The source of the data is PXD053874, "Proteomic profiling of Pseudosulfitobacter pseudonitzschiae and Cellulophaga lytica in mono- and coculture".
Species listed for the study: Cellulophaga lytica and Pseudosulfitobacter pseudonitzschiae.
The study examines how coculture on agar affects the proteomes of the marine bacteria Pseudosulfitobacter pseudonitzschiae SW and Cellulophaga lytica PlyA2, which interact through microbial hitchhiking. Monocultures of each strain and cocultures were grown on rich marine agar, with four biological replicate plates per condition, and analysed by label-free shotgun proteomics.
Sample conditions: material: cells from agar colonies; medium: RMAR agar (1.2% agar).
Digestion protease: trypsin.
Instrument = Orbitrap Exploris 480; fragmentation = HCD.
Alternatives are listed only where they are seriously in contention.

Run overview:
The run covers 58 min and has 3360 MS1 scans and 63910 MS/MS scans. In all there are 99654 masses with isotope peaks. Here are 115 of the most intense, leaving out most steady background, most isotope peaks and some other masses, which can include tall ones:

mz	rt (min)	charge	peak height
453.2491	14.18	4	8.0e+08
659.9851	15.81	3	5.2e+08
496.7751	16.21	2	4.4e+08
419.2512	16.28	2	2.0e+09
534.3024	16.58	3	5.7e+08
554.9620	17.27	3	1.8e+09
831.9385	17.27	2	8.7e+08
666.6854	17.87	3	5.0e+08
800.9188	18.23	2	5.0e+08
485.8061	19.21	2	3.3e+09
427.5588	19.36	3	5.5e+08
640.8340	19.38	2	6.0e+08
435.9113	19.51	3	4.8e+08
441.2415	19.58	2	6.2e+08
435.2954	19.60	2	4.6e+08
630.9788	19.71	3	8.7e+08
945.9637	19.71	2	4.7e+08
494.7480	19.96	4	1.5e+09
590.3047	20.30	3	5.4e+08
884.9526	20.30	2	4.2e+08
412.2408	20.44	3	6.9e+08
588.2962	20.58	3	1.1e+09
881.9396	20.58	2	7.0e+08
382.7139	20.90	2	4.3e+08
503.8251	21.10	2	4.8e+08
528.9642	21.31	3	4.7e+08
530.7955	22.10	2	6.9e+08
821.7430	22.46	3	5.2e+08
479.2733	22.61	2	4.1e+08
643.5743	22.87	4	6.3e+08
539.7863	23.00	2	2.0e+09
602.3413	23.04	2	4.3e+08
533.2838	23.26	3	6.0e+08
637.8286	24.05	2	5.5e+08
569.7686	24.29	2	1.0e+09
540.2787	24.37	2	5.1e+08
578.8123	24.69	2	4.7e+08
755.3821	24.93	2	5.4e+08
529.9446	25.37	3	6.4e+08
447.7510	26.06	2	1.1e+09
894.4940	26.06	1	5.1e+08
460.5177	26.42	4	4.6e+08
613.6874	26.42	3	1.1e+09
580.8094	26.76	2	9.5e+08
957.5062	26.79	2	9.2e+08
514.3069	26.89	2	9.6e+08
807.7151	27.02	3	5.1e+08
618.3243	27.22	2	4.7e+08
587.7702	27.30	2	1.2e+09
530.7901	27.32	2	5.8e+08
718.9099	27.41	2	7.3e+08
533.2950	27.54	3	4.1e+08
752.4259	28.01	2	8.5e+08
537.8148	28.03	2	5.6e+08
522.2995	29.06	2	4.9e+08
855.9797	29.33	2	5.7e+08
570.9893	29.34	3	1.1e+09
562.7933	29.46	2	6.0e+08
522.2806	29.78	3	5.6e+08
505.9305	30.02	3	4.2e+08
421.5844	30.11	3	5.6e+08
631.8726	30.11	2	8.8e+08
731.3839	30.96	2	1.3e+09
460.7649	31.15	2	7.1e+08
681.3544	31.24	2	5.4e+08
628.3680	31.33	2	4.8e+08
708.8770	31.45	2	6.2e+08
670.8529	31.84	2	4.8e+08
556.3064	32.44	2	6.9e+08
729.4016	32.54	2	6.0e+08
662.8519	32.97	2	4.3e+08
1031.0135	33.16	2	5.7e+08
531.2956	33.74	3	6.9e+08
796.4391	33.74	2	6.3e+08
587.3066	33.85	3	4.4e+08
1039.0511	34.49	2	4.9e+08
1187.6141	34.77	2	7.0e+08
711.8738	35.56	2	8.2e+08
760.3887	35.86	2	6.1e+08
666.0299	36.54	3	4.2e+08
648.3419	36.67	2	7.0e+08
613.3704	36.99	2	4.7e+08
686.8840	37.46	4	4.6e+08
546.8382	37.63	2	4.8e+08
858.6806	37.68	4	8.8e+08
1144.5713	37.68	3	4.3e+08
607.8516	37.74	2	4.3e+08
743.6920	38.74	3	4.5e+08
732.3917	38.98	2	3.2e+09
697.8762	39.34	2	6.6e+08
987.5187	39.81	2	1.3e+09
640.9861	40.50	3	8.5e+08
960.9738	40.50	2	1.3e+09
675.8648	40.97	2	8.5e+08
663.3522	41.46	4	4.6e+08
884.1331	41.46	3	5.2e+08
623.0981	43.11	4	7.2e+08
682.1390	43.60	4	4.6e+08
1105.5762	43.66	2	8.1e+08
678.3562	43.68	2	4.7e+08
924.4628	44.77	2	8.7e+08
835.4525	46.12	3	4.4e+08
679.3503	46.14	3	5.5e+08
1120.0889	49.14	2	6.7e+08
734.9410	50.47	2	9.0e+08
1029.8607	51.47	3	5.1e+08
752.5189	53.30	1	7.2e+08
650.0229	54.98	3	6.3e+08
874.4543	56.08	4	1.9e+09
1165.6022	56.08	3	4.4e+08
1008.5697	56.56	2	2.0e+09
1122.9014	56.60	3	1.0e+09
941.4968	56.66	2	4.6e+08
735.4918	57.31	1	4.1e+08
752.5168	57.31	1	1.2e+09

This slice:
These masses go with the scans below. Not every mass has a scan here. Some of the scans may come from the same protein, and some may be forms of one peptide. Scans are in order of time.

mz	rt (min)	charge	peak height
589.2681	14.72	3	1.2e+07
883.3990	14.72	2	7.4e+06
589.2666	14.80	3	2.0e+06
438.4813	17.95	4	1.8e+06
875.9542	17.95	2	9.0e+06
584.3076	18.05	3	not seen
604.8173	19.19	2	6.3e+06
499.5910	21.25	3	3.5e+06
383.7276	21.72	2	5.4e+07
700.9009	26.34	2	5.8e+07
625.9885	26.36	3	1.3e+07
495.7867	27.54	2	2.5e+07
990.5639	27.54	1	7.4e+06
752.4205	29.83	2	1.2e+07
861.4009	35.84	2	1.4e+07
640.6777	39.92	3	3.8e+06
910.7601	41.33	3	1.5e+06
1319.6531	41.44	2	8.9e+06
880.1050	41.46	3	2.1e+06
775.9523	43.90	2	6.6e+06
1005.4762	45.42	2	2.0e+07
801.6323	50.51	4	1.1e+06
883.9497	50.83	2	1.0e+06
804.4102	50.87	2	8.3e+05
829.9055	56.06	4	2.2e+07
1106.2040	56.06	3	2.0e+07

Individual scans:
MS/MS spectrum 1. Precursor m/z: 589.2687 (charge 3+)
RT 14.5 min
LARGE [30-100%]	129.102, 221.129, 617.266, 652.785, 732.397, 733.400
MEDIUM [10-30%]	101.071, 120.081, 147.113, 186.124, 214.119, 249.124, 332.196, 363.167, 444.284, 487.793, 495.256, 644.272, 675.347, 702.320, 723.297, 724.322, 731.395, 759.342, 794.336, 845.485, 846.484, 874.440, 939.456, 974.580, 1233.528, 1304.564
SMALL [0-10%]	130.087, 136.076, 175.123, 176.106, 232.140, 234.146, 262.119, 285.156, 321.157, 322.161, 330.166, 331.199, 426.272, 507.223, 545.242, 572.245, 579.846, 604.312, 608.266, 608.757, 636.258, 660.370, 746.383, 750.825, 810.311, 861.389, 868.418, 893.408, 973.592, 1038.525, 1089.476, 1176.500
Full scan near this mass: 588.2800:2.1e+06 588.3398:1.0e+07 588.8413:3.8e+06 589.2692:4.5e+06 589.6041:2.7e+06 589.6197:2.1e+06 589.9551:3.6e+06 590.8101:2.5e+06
Assignment: TFNVAGSGGNHNDYGQK (very high)
Protein: RagB/SusD domain-containing protein (Celly_0664, F0RB97)
Matched peaks: {"immonium Q": 101.071, "immonium F": 120.081, "y1-H2O": 129.102, "y1-NH3": 130.087, "immonium Y": 136.076, "y1": 147.113, "NV-CO internal": 186.124, "NV internal": 214.119, "a2": 221.129, "b2": 249.124, "FN internal": 262.119, "NVA internal": 285.156, "y3": 332.196, "b3": 363.167, "y4": 495.256, "y10++": 545.242, "y12-H2O++": 608.266, "y12-NH3++": 608.757, "y12++": 617.266, "y13-NH3++": 644.272, "y13++": 652.785, "y14++": 702.320, "y6": 724.322, "y15-NH3++": 750.825, "y15++": 759.342, "y7": 861.389, "y10": 1089.476, "y11": 1176.500, "y12": 1233.528, "y13": 1304.564}

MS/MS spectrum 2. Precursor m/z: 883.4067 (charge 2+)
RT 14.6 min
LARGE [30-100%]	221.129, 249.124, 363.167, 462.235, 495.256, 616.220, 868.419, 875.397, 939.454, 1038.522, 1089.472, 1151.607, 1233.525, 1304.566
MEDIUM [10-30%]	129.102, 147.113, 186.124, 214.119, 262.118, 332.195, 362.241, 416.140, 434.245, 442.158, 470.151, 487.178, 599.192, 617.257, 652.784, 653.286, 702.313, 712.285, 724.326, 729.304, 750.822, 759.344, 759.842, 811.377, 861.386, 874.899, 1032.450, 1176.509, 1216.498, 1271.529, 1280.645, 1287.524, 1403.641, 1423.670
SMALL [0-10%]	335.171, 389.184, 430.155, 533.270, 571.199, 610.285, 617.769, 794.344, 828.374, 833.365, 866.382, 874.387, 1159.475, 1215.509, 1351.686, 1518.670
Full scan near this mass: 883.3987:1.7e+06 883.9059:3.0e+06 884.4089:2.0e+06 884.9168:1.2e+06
The same neutral mass as scan 1, in a different charge state and at about the same time. Shared peaks include that scan's y7, y10, y11, y12, y13, y13++, y14++ and y15++.
Assignment: TFNVAGSGGNHNDYGQK (high)
Protein: RagB/SusD domain-containing protein (Celly_0664, F0RB97)
Matched peaks: {"y1-H2O": 129.102, "y1": 147.113, "NV-CO internal": 186.124, "NV internal": 214.119, "a2": 221.129, "b2": 249.124, "FN internal": 262.118, "y3": 332.195, "a3": 335.171, "b3": 363.167, "b4": 462.235, "y4": 495.256, "b5": 533.270, "y5": 610.285, "y13++": 652.784, "y13++ isotope": 653.286, "y14++": 702.313, "y6": 724.326, "y15-NH3++": 750.822, "y15++": 759.344, "y15++ isotope": 759.842, "y7": 861.386, "prec-H2O++": 874.387, "y9": 1032.450, "y10": 1089.472, "y11-NH3": 1159.475, "y11": 1176.509, "y12-H2O": 1215.509, "y12-NH3": 1216.498, "y12": 1233.525, "b13": 1271.529, "y13-NH3": 1287.524, "y13": 1304.566, "y14": 1403.641}
Likely also present: ADDNAEIVAGGNYDKSK, charge 2, m/z 883.91; its peaks: y3 362.241, b4 416.140, b5 487.178, b6 616.220, b7 729.304, b8 828.374, y8 868.419, y9 939.454, y10 1038.522, y11 1151.607, y12 1280.645, y13 1351.686

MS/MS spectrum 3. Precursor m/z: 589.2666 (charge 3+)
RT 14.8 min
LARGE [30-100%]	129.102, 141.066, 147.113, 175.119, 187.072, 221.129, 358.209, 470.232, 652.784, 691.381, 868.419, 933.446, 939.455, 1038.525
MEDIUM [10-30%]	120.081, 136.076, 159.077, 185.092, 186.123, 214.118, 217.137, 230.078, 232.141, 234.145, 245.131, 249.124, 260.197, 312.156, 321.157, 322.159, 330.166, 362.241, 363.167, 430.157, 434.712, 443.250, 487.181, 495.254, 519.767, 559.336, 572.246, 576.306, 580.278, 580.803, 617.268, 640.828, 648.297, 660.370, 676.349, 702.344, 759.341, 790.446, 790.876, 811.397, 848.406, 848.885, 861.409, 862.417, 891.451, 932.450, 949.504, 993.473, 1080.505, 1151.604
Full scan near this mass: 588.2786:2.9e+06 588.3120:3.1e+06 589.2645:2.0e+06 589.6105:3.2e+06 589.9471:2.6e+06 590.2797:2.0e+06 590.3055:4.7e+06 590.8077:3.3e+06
Same precursor as scan 1 and at about the same time. Shared peaks include scan 1's b2, b3, y1, y4, y12++, y13++ and y15++.
Assignment: TFNVAGSGGNHNDYGQK (high)
Protein: RagB/SusD domain-containing protein (Celly_0664, F0RB97)
Matched peaks: {"immonium F": 120.081, "y1-H2O": 129.102, "immonium Y": 136.076, "y1": 147.113, "a2": 221.129, "b2": 249.124, "b3": 363.167, "y4": 495.254, "y12++": 617.268, "y13++": 652.784, "y15++": 759.341}
Likely also present: ADDNAEIVAGGNYDKSK, charge 3, m/z 589.61; its peaks: b2 187.072, y2 234.145, y3 362.241, b5 487.181, y7 811.397, y8 868.419, y9 939.455, y10 1038.525, y11 1151.604

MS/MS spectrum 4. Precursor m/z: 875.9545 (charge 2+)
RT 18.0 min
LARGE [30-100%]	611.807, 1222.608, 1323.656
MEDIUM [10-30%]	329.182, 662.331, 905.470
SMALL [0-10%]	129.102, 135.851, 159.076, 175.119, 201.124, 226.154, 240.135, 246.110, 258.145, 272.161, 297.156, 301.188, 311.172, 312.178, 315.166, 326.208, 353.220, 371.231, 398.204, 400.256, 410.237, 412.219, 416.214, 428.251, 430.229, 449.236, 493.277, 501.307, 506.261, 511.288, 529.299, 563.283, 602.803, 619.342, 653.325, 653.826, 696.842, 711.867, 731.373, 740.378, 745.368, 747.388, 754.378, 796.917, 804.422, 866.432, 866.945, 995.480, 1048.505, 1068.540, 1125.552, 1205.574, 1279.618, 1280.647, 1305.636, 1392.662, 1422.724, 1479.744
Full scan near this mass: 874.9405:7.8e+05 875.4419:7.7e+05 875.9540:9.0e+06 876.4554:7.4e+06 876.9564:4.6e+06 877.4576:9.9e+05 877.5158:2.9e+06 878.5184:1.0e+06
Assignment: SAIGVTPGYTGQLGHHR (very high)
Protein: RagB/SusD domain-containing protein (Celly_0664, F0RB97)
Matched peaks: {"b2": 159.076, "y1": 175.119, "VT internal": 201.124, "GVT-H2O internal": 240.135, "GVT internal": 258.145, "b3": 272.161, "a4": 301.188, "b4-H2O": 311.172, "y2": 312.178, "b4": 329.182, "IGVT internal": 371.231, "a5": 400.256, "b5-H2O": 410.237, "b5": 428.251, "y3": 449.236, "a6": 501.307, "y4": 506.261, "b6-H2O": 511.288, "b6": 529.299, "y10++": 563.283, "y11-H2O++": 602.803, "y11++": 611.807, "y5": 619.342, "y12-H2O++": 653.325, "y12-H2O++ isotope": 653.826, "y12++": 662.331, "y13++": 711.867, "y14-H2O++": 731.373, "y14++": 740.378, "y15++": 796.917, "y7": 804.422, "prec-H2O++": 866.945, "y8": 905.470, "y9": 1068.540, "y10": 1125.552, "y11-NH3": 1205.574, "y11": 1222.608, "y12-H2O": 1305.636, "y12": 1323.656, "y13": 1422.724, "y14": 1479.744}

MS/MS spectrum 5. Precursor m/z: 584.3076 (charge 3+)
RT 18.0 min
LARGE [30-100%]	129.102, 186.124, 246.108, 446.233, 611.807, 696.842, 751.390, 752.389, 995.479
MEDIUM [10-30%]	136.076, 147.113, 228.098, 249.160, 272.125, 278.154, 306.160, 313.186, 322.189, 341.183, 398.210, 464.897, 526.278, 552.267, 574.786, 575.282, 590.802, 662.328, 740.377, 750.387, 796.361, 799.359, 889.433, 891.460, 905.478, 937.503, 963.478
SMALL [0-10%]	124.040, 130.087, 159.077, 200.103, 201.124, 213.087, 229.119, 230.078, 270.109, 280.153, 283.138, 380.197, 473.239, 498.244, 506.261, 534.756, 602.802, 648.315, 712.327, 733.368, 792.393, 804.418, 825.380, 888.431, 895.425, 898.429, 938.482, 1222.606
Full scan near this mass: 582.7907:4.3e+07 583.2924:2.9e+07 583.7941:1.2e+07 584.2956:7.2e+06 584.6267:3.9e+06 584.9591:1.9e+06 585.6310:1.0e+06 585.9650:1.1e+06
Same neutral mass as scan 4, at another charge and at about the same time. Shared peaks include scan 4's b2, y4, y7, y8, y11, y11++, y12++ and y14++.
Assignment: SAIGVTPGYTGQLGHHR (high)
Protein: RagB/SusD domain-containing protein (Celly_0664, F0RB97)
Matched peaks: {"immonium Y": 136.076, "b2": 159.077, "y4": 506.261, "y11-H2O++": 602.802, "y11++": 611.807, "y12++": 662.328, "y14++": 740.377, "y7": 804.418, "y8-NH3": 888.431, "y8": 905.478, "y11": 1222.606}

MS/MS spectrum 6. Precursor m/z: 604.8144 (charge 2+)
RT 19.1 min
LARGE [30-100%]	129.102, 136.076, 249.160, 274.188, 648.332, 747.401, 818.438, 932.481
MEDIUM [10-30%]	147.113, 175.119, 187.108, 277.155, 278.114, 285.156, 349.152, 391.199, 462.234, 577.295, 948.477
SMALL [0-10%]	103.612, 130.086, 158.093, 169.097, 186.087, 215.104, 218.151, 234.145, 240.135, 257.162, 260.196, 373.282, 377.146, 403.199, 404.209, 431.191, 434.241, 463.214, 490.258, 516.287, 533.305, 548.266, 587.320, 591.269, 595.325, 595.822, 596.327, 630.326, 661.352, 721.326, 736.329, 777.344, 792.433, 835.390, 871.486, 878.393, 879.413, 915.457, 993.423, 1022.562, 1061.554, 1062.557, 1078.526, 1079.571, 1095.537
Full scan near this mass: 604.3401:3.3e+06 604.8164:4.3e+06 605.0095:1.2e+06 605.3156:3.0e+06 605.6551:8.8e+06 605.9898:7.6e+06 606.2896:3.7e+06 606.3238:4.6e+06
Assignment: LYNAVASTDVR (high)
Protein: RagB/SusD domain-containing protein (Celly_0664, F0RB97)
Matched peaks: {"immonium Y": 136.076, "y1-NH3": 158.093, "y1": 175.119, "NA internal": 186.087, "DV-CO internal": 187.108, "DV internal": 215.104, "a2": 249.160, "y2-NH3": 257.162, "y2": 274.188, "b2": 277.155, "YN internal": 278.114, "NAV internal": 285.156, "YNA internal": 349.152, "b3": 391.199, "a4": 434.241, "b4": 462.234, "y4": 490.258, "y5": 577.295, "y6-H2O": 630.326, "y6": 648.332, "y7": 747.401, "y8": 818.438, "y9-NH3": 915.457, "y9": 932.481, "y10-NH3": 1078.526, "y10": 1095.537}
Likely also present: KGDTYNGVLLK, charge 2, m/z 604.34; its peaks: y1 147.113, y2 260.196, y3 373.282, b7 736.329, b8 835.390, b9 948.477, y10 1079.571

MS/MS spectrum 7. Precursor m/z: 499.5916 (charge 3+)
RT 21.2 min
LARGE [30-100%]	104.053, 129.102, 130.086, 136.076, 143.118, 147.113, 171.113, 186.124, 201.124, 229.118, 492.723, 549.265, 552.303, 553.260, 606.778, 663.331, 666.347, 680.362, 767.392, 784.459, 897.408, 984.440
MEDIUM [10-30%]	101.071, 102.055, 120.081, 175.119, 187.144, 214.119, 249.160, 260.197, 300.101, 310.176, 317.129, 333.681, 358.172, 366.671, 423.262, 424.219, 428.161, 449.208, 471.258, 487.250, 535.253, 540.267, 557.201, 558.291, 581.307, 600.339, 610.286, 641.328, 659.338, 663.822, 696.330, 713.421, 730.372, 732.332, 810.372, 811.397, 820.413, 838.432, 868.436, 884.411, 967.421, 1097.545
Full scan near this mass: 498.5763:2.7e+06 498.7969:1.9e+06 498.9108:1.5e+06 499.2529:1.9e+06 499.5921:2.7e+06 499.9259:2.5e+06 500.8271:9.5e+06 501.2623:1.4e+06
Assignment: none found

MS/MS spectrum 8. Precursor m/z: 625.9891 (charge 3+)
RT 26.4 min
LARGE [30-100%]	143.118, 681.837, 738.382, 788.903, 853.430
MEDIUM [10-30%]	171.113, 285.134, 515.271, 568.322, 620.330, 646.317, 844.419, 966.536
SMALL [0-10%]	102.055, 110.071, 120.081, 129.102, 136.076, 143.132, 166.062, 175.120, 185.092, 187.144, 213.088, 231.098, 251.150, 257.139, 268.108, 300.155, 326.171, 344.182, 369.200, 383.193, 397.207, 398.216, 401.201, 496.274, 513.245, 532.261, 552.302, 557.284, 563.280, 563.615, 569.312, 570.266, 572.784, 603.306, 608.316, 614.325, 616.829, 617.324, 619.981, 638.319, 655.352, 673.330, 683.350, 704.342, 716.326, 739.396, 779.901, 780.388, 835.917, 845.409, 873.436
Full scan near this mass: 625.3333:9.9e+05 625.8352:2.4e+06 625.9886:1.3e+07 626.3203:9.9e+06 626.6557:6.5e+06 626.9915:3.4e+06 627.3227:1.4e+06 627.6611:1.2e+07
Assignment: no reliable match
Part of the spectrum fits: FHLDGIPPAQR, charge 2, m/z 625.84; its peaks: y1 175.120, b2 285.134, b3 398.216, b4 513.245, y5 568.322, b5 570.266, b6 683.350, y9 966.536

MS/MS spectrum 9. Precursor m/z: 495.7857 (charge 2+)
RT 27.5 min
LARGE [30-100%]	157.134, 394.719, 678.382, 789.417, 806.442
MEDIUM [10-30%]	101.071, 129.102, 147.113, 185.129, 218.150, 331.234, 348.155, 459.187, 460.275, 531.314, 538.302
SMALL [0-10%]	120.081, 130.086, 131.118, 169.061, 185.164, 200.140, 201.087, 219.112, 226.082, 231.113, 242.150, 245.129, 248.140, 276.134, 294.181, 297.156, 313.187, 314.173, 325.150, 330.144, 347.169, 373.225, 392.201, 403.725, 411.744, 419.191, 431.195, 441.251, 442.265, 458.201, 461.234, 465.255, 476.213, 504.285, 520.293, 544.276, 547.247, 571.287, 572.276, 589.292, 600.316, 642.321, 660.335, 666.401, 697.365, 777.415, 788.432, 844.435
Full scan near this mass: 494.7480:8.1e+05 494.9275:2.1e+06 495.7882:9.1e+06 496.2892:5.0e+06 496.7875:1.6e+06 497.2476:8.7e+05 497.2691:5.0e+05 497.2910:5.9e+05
Assignment: AIQFAEIAK (very high)
Protein: RagB/SusD domain-containing protein (Celly_0664, F0RB97)
Matched peaks: {"immonium Q": 101.071, "immonium F": 120.081, "y1-H2O": 129.102, "y1-NH3": 130.086, "y1": 147.113, "a2": 157.134, "b2": 185.129, "y2-H2O": 200.140, "AE internal": 201.087, "y2": 218.150, "FA internal": 219.112, "IQ internal": 242.150, "QF-CO internal": 248.140, "QF internal": 276.134, "b3": 313.187, "AEI internal": 314.173, "FAE-H2O internal": 330.144, "y3": 331.234, "QFA internal": 347.169, "FAE internal": 348.155, "y7-H2O++": 394.719, "y7++": 403.725, "y4-H2O": 442.265, "y4": 460.275, "QFAE internal": 476.213, "y5": 531.314, "b6-H2O": 642.321, "b6": 660.335, "y6": 678.382, "y7-H2O": 788.432, "y7-NH3": 789.417, "y7": 806.442}

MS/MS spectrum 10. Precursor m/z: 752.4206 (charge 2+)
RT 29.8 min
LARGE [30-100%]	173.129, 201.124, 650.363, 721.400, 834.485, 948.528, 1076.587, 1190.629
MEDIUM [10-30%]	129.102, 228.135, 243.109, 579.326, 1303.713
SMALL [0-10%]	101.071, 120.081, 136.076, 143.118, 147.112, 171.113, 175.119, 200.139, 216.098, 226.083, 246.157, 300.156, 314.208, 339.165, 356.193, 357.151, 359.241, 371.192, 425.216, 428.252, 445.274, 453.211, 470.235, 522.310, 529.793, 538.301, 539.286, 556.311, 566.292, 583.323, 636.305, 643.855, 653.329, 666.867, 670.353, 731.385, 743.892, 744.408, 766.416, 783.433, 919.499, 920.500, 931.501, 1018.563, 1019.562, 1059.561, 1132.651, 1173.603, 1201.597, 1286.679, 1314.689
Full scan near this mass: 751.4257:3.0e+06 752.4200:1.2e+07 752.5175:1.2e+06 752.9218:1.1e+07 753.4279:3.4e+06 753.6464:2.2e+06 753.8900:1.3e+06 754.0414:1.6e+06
Assignment: TVINQNIAAGYLAR (very high)
Protein: RagB/SusD domain-containing protein (Celly_0664, F0RB97)
Matched peaks: {"immonium Q": 101.071, "immonium Y": 136.076, "a2": 173.129, "y1": 175.119, "IN-CO internal": 200.139, "b2": 201.124, "IN internal": 228.135, "NQ internal": 243.109, "y2": 246.157, "b3": 314.208, "INQ internal": 356.193, "NQN internal": 357.151, "y3": 359.241, "b4": 428.252, "INQN internal": 470.235, "y4": 522.310, "b5-H2O": 538.301, "b5-NH3": 539.286, "b5": 556.311, "y5": 579.326, "y6": 650.363, "b6-NH3": 653.329, "b6": 670.353, "y7": 721.400, "b7-NH3": 766.416, "b7": 783.433, "y8": 834.485, "y9-NH3": 931.501, "y9": 948.528, "y10-NH3": 1059.561, "y10": 1076.587, "y11-NH3": 1173.603, "y11": 1190.629, "y12-NH3": 1286.679, "y12": 1303.713}

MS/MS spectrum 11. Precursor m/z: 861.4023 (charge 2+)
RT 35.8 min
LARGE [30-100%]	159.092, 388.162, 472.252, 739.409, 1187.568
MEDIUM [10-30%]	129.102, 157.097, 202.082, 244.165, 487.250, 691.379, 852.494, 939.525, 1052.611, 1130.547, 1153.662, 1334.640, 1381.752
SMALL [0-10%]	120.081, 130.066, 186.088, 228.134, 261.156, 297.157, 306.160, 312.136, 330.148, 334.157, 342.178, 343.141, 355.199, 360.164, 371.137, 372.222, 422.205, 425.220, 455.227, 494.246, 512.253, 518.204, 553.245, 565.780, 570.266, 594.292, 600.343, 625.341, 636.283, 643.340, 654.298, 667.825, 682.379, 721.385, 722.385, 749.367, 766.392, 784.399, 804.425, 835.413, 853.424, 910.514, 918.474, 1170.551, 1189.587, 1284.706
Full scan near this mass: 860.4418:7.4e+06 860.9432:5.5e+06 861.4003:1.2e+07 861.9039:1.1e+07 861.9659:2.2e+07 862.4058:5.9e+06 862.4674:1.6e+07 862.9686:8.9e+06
Assignment: SNWFGPDNGFIDQPK (very high)
Protein: RagB/SusD domain-containing protein (Celly_0664, F0RB97)
Matched peaks: {"immonium F": 120.081, "y1-H2O": 129.102, "immonium W": 159.092, "b2": 202.082, "y2": 244.165, "y3-NH3": 355.199, "a3": 360.164, "b3-NH3": 371.137, "y3": 372.222, "b3": 388.162, "y4": 487.250, "b4-NH3": 518.204, "y10++": 565.780, "y11++": 594.292, "y5": 600.343, "y12++": 667.825, "y7": 804.425, "y8": 918.474, "y10": 1130.547, "y11-NH3": 1170.551, "y11": 1187.568, "y12": 1334.640}
Likely also present: GVANPMTISIPGIPNNK, charge 2, m/z 861.96; its peaks: b2 157.097, b3 228.134, y2 261.156, b4 342.178, y4 472.252, y7 739.409, b8 784.399, y8 852.494, y9 939.525, y10 1052.611, y11 1153.662, y12 1284.706, y13 1381.752

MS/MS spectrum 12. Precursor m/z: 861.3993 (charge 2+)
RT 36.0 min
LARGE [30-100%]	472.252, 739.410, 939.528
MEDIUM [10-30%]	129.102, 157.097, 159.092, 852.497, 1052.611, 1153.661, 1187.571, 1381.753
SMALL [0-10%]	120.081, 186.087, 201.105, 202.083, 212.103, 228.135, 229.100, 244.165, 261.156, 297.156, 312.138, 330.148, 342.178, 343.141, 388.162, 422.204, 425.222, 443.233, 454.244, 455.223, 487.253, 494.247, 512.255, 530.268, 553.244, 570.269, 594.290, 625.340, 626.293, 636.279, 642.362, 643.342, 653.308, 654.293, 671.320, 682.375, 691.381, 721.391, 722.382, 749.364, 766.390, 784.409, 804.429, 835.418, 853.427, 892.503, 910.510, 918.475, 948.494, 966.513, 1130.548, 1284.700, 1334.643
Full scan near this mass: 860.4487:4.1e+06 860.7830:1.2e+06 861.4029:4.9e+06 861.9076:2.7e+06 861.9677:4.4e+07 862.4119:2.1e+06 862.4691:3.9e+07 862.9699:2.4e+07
The same precursor as scan 11 and at about the same time. The peaks in common include scan 11's y2, y4, y7, y8, y10, y11, y11++ and y12.
Assignment: SNWFGPDNGFIDQPK (high)
Protein: RagB/SusD domain-containing protein (Celly_0664, F0RB97)
Matched peaks: {"immonium F": 120.081, "y1-H2O": 129.102, "immonium W": 159.092, "b2": 202.083, "y2": 244.165, "b3": 388.162, "y4": 487.253, "y11++": 594.290, "y7": 804.429, "y8": 918.475, "y10": 1130.548, "y11": 1187.571, "y12": 1334.643}
Likely also present: GVANPMTISIPGIPNNK, charge 2, m/z 861.96; its peaks: b2 157.097, b3 228.135, y2 261.156, b4 342.178, y4 472.252, b6 570.269, y6 642.362, b7 671.320, y7 739.410, b8 784.409, y8 852.497, y9 939.528, y10 1052.611, y11 1153.661, y12 1284.700, y13 1381.753

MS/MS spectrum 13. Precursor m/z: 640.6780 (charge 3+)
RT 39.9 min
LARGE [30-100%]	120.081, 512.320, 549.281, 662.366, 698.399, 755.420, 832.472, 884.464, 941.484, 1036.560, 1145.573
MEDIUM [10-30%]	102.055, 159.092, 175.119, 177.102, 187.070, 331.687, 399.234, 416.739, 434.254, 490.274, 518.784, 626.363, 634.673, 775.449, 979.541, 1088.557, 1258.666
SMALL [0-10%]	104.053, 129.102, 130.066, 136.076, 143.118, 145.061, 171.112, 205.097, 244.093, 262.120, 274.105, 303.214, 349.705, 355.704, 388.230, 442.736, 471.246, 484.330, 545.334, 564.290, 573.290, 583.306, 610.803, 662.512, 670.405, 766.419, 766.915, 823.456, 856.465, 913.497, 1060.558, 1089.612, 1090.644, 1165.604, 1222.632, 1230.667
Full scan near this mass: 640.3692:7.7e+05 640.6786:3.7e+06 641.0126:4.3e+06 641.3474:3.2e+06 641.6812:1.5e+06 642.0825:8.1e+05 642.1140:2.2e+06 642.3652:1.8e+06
Assignment: RIELWGEGFGLLDMKR (very high)
Protein: RagB/SusD domain-containing protein (Celly_0664, F0RB97)
Matched peaks: {"immonium E": 102.055, "immonium M": 104.053, "immonium F": 120.081, "GL-CO internal": 143.118, "immonium W": 159.092, "GL internal": 171.112, "y1": 175.119, "GF-CO internal": 177.102, "GE internal": 187.070, "GF internal": 205.097, "GEG internal": 244.093, "GFG internal": 262.120, "y2": 303.214, "y5++": 331.687, "b5++": 349.705, "y6++": 388.230, "b3": 399.234, "y7++": 416.739, "y3": 434.254, "b7++": 442.736, "b8++": 471.246, "y8++": 490.274, "b4": 512.320, "y9++": 518.784, "y4": 549.281, "b10-H2O++": 564.290, "b10++": 573.290, "y10++": 583.306, "prec-H2O+++": 634.673, "y5": 662.366, "a5": 670.405, "b5": 698.399, "b6": 755.420, "y6": 775.449, "y7": 832.472, "a7": 856.465, "b7": 884.464, "b8": 941.484, "y8": 979.541, "y9": 1036.560, "a9": 1060.558, "b9": 1088.557, "b10": 1145.573, "y10": 1165.604, "y11": 1222.632, "a11": 1230.667, "b11": 1258.666}

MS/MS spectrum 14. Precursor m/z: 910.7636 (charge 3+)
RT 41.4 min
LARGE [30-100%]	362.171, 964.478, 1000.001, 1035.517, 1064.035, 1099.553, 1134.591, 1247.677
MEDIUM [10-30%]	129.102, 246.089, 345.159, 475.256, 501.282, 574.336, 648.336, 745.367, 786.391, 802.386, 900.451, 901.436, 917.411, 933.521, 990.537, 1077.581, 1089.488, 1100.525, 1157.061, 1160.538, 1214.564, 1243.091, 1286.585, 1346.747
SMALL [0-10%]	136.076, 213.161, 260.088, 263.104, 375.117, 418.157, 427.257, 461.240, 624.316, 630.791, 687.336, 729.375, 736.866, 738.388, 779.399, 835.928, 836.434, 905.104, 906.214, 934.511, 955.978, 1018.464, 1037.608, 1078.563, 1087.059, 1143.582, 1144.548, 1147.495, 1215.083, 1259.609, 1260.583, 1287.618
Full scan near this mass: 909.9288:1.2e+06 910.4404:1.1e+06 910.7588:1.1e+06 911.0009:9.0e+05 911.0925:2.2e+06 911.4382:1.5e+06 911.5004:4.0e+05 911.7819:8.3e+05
Assignment: ASSGDDAGAAQELFDLVSTRDNAYTR (very high)
Protein: RagB/SusD domain-containing protein (Celly_0664, F0RB97)
Matched peaks: {"immonium Y": 136.076, "SGD internal": 260.088, "SGDD internal": 375.117, "b5": 418.157, "FDLV internal": 475.256, "y5": 624.316, "y11++": 648.336, "y13++": 779.399, "y14++": 835.928, "y14++ isotope": 836.434, "y15++": 900.451, "y16-NH3++": 955.978, "y16++": 964.478, "y17++": 1000.001, "y18++": 1035.517, "y19++": 1064.035, "y20++": 1099.553, "y21++": 1157.061, "y22++": 1214.564, "y23++": 1243.091, "y24++": 1286.585}

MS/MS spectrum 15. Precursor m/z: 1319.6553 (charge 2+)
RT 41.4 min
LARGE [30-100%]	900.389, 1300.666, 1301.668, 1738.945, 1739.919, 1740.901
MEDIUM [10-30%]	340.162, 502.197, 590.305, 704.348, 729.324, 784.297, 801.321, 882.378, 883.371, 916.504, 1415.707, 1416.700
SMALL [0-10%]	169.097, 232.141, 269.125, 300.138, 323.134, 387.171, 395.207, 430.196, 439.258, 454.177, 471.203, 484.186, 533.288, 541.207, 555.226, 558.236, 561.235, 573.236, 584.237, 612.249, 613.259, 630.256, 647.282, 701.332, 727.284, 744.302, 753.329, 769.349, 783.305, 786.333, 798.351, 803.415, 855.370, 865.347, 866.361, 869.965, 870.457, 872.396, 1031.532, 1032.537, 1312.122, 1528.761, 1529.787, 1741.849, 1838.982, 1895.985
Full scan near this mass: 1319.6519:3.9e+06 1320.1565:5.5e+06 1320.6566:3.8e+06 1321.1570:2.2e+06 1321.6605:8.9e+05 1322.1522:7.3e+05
Assignment: GNPAMSDAGVPIIDPTADLVNGPGFGR (very high)
Protein: RagB/SusD domain-containing protein (Celly_0664, F0RB97)
Matched peaks: {"PA internal": 169.097, "y2": 232.141, "b3": 269.125, "PAM internal": 300.138, "b4-NH3": 323.134, "b4": 340.162, "PAMS internal": 387.171, "PIID internal": 439.258, "b5-NH3": 454.177, "b5": 471.203, "PAMSD internal": 502.197, "y5": 533.288, "b6-NH3": 541.207, "b6": 558.236, "PAMSDA internal": 573.236, "y6": 590.305, "y7": 704.348, "b8": 744.302, "b9-H2O": 783.305, "b9-NH3": 784.297, "b9": 801.321, "y8": 803.415, "y17++": 869.965, "a10": 872.396, "b10-H2O": 882.378, "b10-NH3": 883.371, "b10": 900.389, "y9": 916.504, "y10": 1031.532, "y21-NH3++": 1032.537, "y13": 1300.666, "y13 isotope": 1301.668, "y14": 1415.707, "y14 isotope": 1416.700, "y15": 1528.761}

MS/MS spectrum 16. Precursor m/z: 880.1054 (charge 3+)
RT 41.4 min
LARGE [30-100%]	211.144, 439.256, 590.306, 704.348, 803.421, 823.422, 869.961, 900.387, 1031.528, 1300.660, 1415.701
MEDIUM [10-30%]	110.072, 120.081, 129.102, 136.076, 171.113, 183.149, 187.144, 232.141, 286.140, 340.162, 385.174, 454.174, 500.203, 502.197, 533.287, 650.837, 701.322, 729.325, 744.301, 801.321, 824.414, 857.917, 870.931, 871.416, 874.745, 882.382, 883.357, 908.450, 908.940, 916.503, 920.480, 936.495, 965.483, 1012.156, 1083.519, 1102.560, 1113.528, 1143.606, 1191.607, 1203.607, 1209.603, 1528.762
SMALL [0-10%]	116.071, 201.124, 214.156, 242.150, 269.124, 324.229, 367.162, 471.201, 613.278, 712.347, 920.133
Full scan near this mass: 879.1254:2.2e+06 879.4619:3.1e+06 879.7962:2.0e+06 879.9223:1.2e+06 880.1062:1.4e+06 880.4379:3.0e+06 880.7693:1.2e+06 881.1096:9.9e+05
The same neutral mass as scan 15, at another charge and at about the same time. The peaks in common include that scan's y7, y8, y9, y10, y13, y14, y15 and y17++.
Assignment: GNPAMSDAGVPIIDPTADLVNGPGFGR (very high)
Protein: RagB/SusD domain-containing protein (Celly_0664, F0RB97)
Matched peaks: {"immonium F": 120.081, "PI-CO internal": 183.149, "PI internal": 211.144, "y2": 232.141, "b3": 269.124, "PII internal": 324.229, "b4": 340.162, "DPTA internal": 385.174, "PIID internal": 439.256, "b5-NH3": 454.174, "b5": 471.201, "PAMSD internal": 502.197, "y5": 533.287, "y6": 590.306, "y13++": 650.837, "y7": 704.348, "b8": 744.301, "b9": 801.321, "y8": 803.421, "y17++": 869.961, "b10-H2O": 882.382, "b10-NH3": 883.357, "b10": 900.387, "y9": 916.503, "y10": 1031.528, "y11": 1102.560, "y12": 1203.607, "y13": 1300.660, "y14": 1415.701, "y15": 1528.762}

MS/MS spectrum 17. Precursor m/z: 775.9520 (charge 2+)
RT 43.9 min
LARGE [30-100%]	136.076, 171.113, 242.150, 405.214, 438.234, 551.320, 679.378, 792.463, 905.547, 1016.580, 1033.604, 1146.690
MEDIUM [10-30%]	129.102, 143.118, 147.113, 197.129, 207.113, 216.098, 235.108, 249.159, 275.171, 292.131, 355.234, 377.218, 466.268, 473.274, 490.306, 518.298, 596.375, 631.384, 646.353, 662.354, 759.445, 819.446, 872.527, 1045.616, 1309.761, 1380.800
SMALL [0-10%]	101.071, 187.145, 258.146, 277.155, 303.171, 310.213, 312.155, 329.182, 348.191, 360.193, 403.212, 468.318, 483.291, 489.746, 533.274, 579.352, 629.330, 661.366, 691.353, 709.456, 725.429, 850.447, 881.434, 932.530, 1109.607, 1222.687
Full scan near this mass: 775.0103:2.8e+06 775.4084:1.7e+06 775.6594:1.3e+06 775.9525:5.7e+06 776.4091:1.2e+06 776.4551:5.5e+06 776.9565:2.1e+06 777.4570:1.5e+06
Assignment: GLAYLQLIQIYQK (very high)
Protein: RagB/SusD domain-containing protein (Celly_0664, F0RB97)
Matched peaks: {"immonium Q": 101.071, "y1-H2O": 129.102, "immonium Y": 136.076, "a2": 143.118, "y1": 147.113, "b2": 171.113, "AY-CO internal": 207.113, "AY internal": 235.108, "b3": 242.150, "YL-CO internal": 249.159, "y2-NH3": 258.146, "y2": 275.171, "YL internal": 277.155, "YQ internal": 292.131, "LAY internal": 348.191, "LQL internal": 355.234, "a4": 377.218, "b4": 405.214, "y3": 438.234, "LQLI internal": 468.318, "QLIQ internal": 483.291, "a5": 490.306, "b5": 518.298, "QIYQ internal": 533.274, "y4": 551.320, "b6-NH3": 629.330, "b6": 646.353, "y5-NH3": 662.354, "y5": 679.378, "b7": 759.445, "y6": 792.463, "b8": 872.527, "y7": 905.547, "y8-NH3": 1016.580, "y8": 1033.604, "y9": 1146.690, "y10": 1309.761, "y11": 1380.800}

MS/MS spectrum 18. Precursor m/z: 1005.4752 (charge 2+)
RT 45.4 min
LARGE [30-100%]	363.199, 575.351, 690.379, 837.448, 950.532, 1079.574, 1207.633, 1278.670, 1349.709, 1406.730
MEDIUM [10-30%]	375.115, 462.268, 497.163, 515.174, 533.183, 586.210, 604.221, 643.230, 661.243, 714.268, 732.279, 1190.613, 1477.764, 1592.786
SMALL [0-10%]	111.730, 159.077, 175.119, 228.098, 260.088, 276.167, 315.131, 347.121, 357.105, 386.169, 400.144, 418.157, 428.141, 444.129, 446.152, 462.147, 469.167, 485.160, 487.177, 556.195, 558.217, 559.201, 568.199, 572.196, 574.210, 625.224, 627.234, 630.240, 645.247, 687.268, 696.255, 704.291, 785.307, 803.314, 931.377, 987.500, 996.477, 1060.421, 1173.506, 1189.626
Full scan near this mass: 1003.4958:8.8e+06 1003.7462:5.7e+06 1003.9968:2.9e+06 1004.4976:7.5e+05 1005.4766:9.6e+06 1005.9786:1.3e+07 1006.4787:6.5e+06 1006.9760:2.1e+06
Assignment: ASSGDDAGAAQELFDLVSTR (very high)
Protein: RagB/SusD domain-containing protein (Celly_0664, F0RB97)
Matched peaks: {"b2": 159.077, "y1": 175.119, "b3-H2O": 228.098, "SGD internal": 260.088, "y2": 276.167, "DAGA internal": 315.131, "SSGD internal": 347.121, "y3": 363.199, "SGDD internal": 375.115, "b5-H2O": 400.144, "b5": 418.157, "y4": 462.268, "b6-H2O": 515.174, "b6": 533.183, "y5": 575.351, "b7-H2O": 586.210, "b7": 604.221, "b8-H2O": 643.230, "b8": 661.243, "y6": 690.379, "b9-H2O": 714.268, "b9": 732.279, "b10-H2O": 785.307, "b10": 803.314, "y7": 837.448, "b11": 931.377, "y8": 950.532, "prec-H2O++": 996.477, "b12": 1060.421, "y9": 1079.574, "b13": 1173.506, "y10-H2O": 1189.626, "y10-NH3": 1190.613, "y10": 1207.633, "y11": 1278.670, "y12": 1349.709, "y13": 1406.730, "y14": 1477.764, "y15": 1592.786}

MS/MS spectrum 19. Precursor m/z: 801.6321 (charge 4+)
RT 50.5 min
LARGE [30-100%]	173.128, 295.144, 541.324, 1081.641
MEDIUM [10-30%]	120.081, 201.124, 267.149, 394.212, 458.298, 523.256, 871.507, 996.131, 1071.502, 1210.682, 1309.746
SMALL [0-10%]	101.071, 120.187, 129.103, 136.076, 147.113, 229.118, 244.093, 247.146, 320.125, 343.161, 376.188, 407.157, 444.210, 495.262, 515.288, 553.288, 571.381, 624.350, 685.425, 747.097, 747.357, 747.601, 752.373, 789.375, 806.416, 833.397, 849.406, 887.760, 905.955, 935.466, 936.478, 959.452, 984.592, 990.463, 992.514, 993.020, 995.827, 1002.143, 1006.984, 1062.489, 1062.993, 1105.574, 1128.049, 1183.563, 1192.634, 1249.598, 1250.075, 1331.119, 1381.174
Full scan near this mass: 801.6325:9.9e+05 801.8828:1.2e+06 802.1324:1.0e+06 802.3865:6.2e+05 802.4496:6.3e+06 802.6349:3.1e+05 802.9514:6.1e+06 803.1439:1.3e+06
Assignment: TVQDVYDQIESDLKEGYDGLEGFSRPDK (very high)
Protein: RagB/SusD domain-containing protein (Celly_0664, F0RB97)
Matched peaks: {"immonium Q": 101.071, "immonium F": 120.081, "y1-H2O": 129.103, "immonium Y": 136.076, "y1": 147.113, "a2": 173.128, "b2": 201.124, "VQD internal": 343.161, "YDQ internal": 407.157, "b4": 444.210, "y4": 515.288, "y10++": 553.288, "y20+++": 752.373, "y7-NH3": 789.375, "y7": 806.416, "y22+++": 833.397, "y15++": 849.406, "y23+++": 887.760, "y16++": 905.955, "y8": 935.466, "y8 isotope": 936.478, "y18++": 1006.984, "y19-H2O++": 1062.489, "y19-NH3++": 1062.993, "y19++": 1071.502, "y10": 1105.574, "y20++": 1128.049, "y21-NH3++": 1183.563, "y22++": 1249.598, "y23++": 1331.119}

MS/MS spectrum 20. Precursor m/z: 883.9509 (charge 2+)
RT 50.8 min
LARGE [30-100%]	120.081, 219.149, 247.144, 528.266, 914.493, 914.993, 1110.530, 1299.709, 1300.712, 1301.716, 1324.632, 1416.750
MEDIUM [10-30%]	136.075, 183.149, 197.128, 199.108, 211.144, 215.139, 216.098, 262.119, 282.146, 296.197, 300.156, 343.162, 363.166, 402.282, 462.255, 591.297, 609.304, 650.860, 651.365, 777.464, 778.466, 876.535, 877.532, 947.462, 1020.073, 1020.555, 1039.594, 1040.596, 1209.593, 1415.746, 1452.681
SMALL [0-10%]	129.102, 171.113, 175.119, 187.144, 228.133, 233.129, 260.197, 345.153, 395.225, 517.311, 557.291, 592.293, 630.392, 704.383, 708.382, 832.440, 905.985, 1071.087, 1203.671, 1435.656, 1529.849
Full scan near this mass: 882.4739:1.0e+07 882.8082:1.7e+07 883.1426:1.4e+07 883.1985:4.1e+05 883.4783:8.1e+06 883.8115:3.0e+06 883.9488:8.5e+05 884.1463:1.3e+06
Assignment: LTVQDVYDQIESDLK isolated at M+1 (very high)
Protein: RagB/SusD domain-containing protein (Celly_0664, F0RB97)
Matched peaks: {"y1-H2O": 129.102, "immonium Y": 136.075, "a2": 187.144, "b2-H2O": 197.128, "b2": 215.139, "y2": 260.197, "b3-H2O": 296.197, "y4": 462.255, "b5": 557.291, "y5": 591.297, "y6": 704.383, "y7": 832.440, "y8": 947.462, "y9": 1110.530, "y10": 1209.593, "y11": 1324.632, "y12-NH3": 1435.656, "y12": 1452.681}

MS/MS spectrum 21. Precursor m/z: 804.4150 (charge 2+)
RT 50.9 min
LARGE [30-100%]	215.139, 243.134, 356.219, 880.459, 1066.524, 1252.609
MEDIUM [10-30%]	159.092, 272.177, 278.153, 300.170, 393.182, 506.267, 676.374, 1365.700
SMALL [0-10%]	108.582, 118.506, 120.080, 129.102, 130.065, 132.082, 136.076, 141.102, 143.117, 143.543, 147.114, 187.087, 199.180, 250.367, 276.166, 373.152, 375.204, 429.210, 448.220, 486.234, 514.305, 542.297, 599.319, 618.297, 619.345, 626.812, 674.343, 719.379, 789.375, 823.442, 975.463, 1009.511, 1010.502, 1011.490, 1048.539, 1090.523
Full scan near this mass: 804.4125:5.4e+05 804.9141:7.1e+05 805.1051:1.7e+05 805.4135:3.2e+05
Assignment: IELWGEGFGLLDMK (very high)
Protein: RagB/SusD domain-containing protein (Celly_0664, F0RB97)
Matched peaks: {"immonium F": 120.080, "y1-H2O": 129.102, "y1": 147.114, "immonium W": 159.092, "a2": 215.139, "b2": 243.134, "LW-CO internal": 272.177, "y2": 278.153, "LW internal": 300.170, "b3": 356.219, "WGE internal": 373.152, "GFGL internal": 375.204, "y3": 393.182, "ELWG internal": 486.234, "y4": 506.267, "a4": 514.305, "b4": 542.297, "b5": 599.319, "y11-NH3++": 618.297, "y5": 619.345, "y11++": 626.812, "y12-H2O++": 674.343, "y6": 676.374, "y7": 823.442, "y8": 880.459, "y9": 1009.511, "y10": 1066.524, "y11": 1252.609, "y12": 1365.700}

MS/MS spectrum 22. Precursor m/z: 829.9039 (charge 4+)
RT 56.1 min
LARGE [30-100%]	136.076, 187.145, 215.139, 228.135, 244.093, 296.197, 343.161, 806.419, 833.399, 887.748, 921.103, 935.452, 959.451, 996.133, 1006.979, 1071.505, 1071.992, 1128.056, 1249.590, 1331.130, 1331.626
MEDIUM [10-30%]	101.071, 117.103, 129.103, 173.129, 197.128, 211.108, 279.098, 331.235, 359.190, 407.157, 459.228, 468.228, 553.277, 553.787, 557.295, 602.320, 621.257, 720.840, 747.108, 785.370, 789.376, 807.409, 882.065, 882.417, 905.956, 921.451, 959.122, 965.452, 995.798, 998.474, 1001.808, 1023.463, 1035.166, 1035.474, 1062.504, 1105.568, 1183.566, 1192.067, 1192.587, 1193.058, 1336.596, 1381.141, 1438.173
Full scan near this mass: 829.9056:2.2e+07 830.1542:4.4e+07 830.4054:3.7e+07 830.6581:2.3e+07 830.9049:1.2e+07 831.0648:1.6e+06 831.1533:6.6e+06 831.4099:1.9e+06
Against scan 19, this peptide measures about 113.09 Da heavier. The peaks in common include that scan's y16++, y18++, y19++, y20++, y22++, y22+++, y23++ and y23+++. Moved by the same mass: that scan's b4 to 557.295 (b5 here).
Assignment: LTVQDVYDQIESDLKEGYDGLEGFSRPDK (very high)
Protein: RagB/SusD domain-containing protein (Celly_0664, F0RB97)
Matched peaks: {"immonium Q": 101.071, "y1-H2O": 129.103, "immonium Y": 136.076, "a2": 187.145, "b2-H2O": 197.128, "b2": 215.139, "VQ internal": 228.135, "QD internal": 244.093, "YD internal": 279.098, "b3-H2O": 296.197, "VQD internal": 343.161, "y3": 359.190, "YDQ internal": 407.157, "y8-H2O++": 459.228, "y8++": 468.228, "y10++": 553.277, "b5": 557.295, "y5": 602.320, "y13++": 720.840, "y14++": 785.370, "y7-NH3": 789.376, "y7": 806.419, "y22+++": 833.399, "y23+++": 887.748, "y16++": 905.956, "y8": 935.452, "y25+++": 959.122, "y25+++ isotope": 959.451, "y18-NH3++": 998.474, "y26+++": 1001.808, "y18++": 1006.979, "b9": 1062.504, "y19++": 1071.505, "y10": 1105.568, "y20++": 1128.056, "y21-NH3++": 1183.566, "y21++": 1192.067, "y22++": 1249.590, "y23++": 1331.130, "y23++ isotope": 1331.626, "y25++": 1438.173}

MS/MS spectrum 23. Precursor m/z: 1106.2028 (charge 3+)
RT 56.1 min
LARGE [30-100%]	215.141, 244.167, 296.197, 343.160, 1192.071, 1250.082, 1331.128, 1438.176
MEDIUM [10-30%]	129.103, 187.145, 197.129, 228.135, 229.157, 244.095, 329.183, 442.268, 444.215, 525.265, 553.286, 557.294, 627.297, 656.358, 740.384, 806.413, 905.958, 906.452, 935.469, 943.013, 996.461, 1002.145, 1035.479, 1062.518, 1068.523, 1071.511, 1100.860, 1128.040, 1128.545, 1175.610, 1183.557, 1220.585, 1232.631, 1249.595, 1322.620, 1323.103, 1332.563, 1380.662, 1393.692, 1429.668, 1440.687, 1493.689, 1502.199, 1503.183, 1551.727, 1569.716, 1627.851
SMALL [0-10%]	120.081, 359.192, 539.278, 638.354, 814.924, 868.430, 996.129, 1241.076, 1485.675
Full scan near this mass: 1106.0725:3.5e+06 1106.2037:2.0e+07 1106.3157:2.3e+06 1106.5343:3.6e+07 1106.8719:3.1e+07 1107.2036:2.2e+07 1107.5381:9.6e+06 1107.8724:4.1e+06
Same neutral mass as scan 22, at another charge and at about the same time. The peaks in common include scan 22's y10++, y16++, y19++, y20++, y21++, y22++, y23++ and y25++.
Assignment: LTVQDVYDQIESDLKEGYDGLEGFSRPDK (very high)
Protein: RagB/SusD domain-containing protein (Celly_0664, F0RB97)
Matched peaks: {"immonium F": 120.081, "y1-H2O": 129.103, "a2": 187.145, "b2-H2O": 197.129, "b2": 215.141, "VQ internal": 228.135, "QD internal": 244.095, "b3-H2O": 296.197, "TVQ internal": 329.183, "VQD internal": 343.160, "y3": 359.192, "b4": 442.268, "b5-H2O": 539.278, "y10++": 553.286, "b5": 557.294, "b6-H2O": 638.354, "b6": 656.358, "y7": 806.413, "y16++": 905.958, "y16++ isotope": 906.452, "y8": 935.469, "b9": 1062.518, "y19++": 1071.511, "y20++": 1128.040, "y20++ isotope": 1128.545, "b10": 1175.610, "y21-NH3++": 1183.557, "y21++": 1192.071, "y11": 1220.585, "y22-NH3++": 1241.076, "y22++": 1249.595, "y23-NH3++": 1322.620, "y23++": 1331.128, "y24++": 1380.662, "y25-NH3++": 1429.668, "y25++": 1438.176, "y13": 1440.687, "y26-NH3++": 1493.689, "y26++": 1502.199, "y27++": 1551.727, "y14": 1569.716}

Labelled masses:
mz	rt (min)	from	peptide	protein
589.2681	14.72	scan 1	TFNVAGSGGNHNDYGQK	RagB/SusD domain-containing protein (F0RB97)
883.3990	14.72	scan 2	TFNVAGSGGNHNDYGQK	RagB/SusD domain-containing protein (F0RB97)
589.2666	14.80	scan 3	TFNVAGSGGNHNDYGQK	RagB/SusD domain-containing protein (F0RB97)
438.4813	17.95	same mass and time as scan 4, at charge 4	SAIGVTPGYTGQLGHHR	RagB/SusD domain-containing protein (F0RB97)
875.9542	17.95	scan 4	SAIGVTPGYTGQLGHHR	RagB/SusD domain-containing protein (F0RB97)
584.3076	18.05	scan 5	SAIGVTPGYTGQLGHHR	RagB/SusD domain-containing protein (F0RB97)
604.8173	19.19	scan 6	LYNAVASTDVR	RagB/SusD domain-containing protein (F0RB97)
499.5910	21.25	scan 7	unknown	-
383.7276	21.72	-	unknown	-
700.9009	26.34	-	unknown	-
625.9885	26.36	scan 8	unknown	-
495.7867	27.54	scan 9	AIQFAEIAK	RagB/SusD domain-containing protein (F0RB97)
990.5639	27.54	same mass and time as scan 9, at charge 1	AIQFAEIAK	RagB/SusD domain-containing protein (F0RB97)
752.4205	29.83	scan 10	TVINQNIAAGYLAR	RagB/SusD domain-containing protein (F0RB97)
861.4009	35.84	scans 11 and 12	SNWFGPDNGFIDQPK	RagB/SusD domain-containing protein (F0RB97)
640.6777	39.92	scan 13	RIELWGEGFGLLDMKR	RagB/SusD domain-containing protein (F0RB97)
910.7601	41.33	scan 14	ASSGDDAGAAQELFDLVSTRDNAYTR	RagB/SusD domain-containing protein (F0RB97)
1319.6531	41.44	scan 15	GNPAMSDAGVPIIDPTADLVNGPGFGR	RagB/SusD domain-containing protein (F0RB97)
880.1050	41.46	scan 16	GNPAMSDAGVPIIDPTADLVNGPGFGR	RagB/SusD domain-containing protein (F0RB97)
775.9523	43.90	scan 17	GLAYLQLIQIYQK	RagB/SusD domain-containing protein (F0RB97)
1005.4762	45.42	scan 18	ASSGDDAGAAQELFDLVSTR	RagB/SusD domain-containing protein (F0RB97)
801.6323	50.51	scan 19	TVQDVYDQIESDLKEGYDGLEGFSRPDK	RagB/SusD domain-containing protein (F0RB97)
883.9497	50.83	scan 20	LTVQDVYDQIESDLK isolated at M+1	RagB/SusD domain-containing protein (F0RB97)
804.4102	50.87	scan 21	IELWGEGFGLLDMK	RagB/SusD domain-containing protein (F0RB97)
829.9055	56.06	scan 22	LTVQDVYDQIESDLKEGYDGLEGFSRPDK	RagB/SusD domain-containing protein (F0RB97)
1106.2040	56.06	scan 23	LTVQDVYDQIESDLKEGYDGLEGFSRPDK	RagB/SusD domain-containing protein (F0RB97)

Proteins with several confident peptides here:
- Scans 1, 2, 3, 4, 5, 6, 9, 10, 11, 12, 13, 14, 15, 16, 17, 18, 19, 20, 21, 22 and 23: 15 peptides of RagB/SusD domain-containing protein (Celly_0664, F0RB97). These scans cover residues 63-79, 163-245, 256-264, 316-332, 338-363, 399-424 and 441-456 of its 509 residues.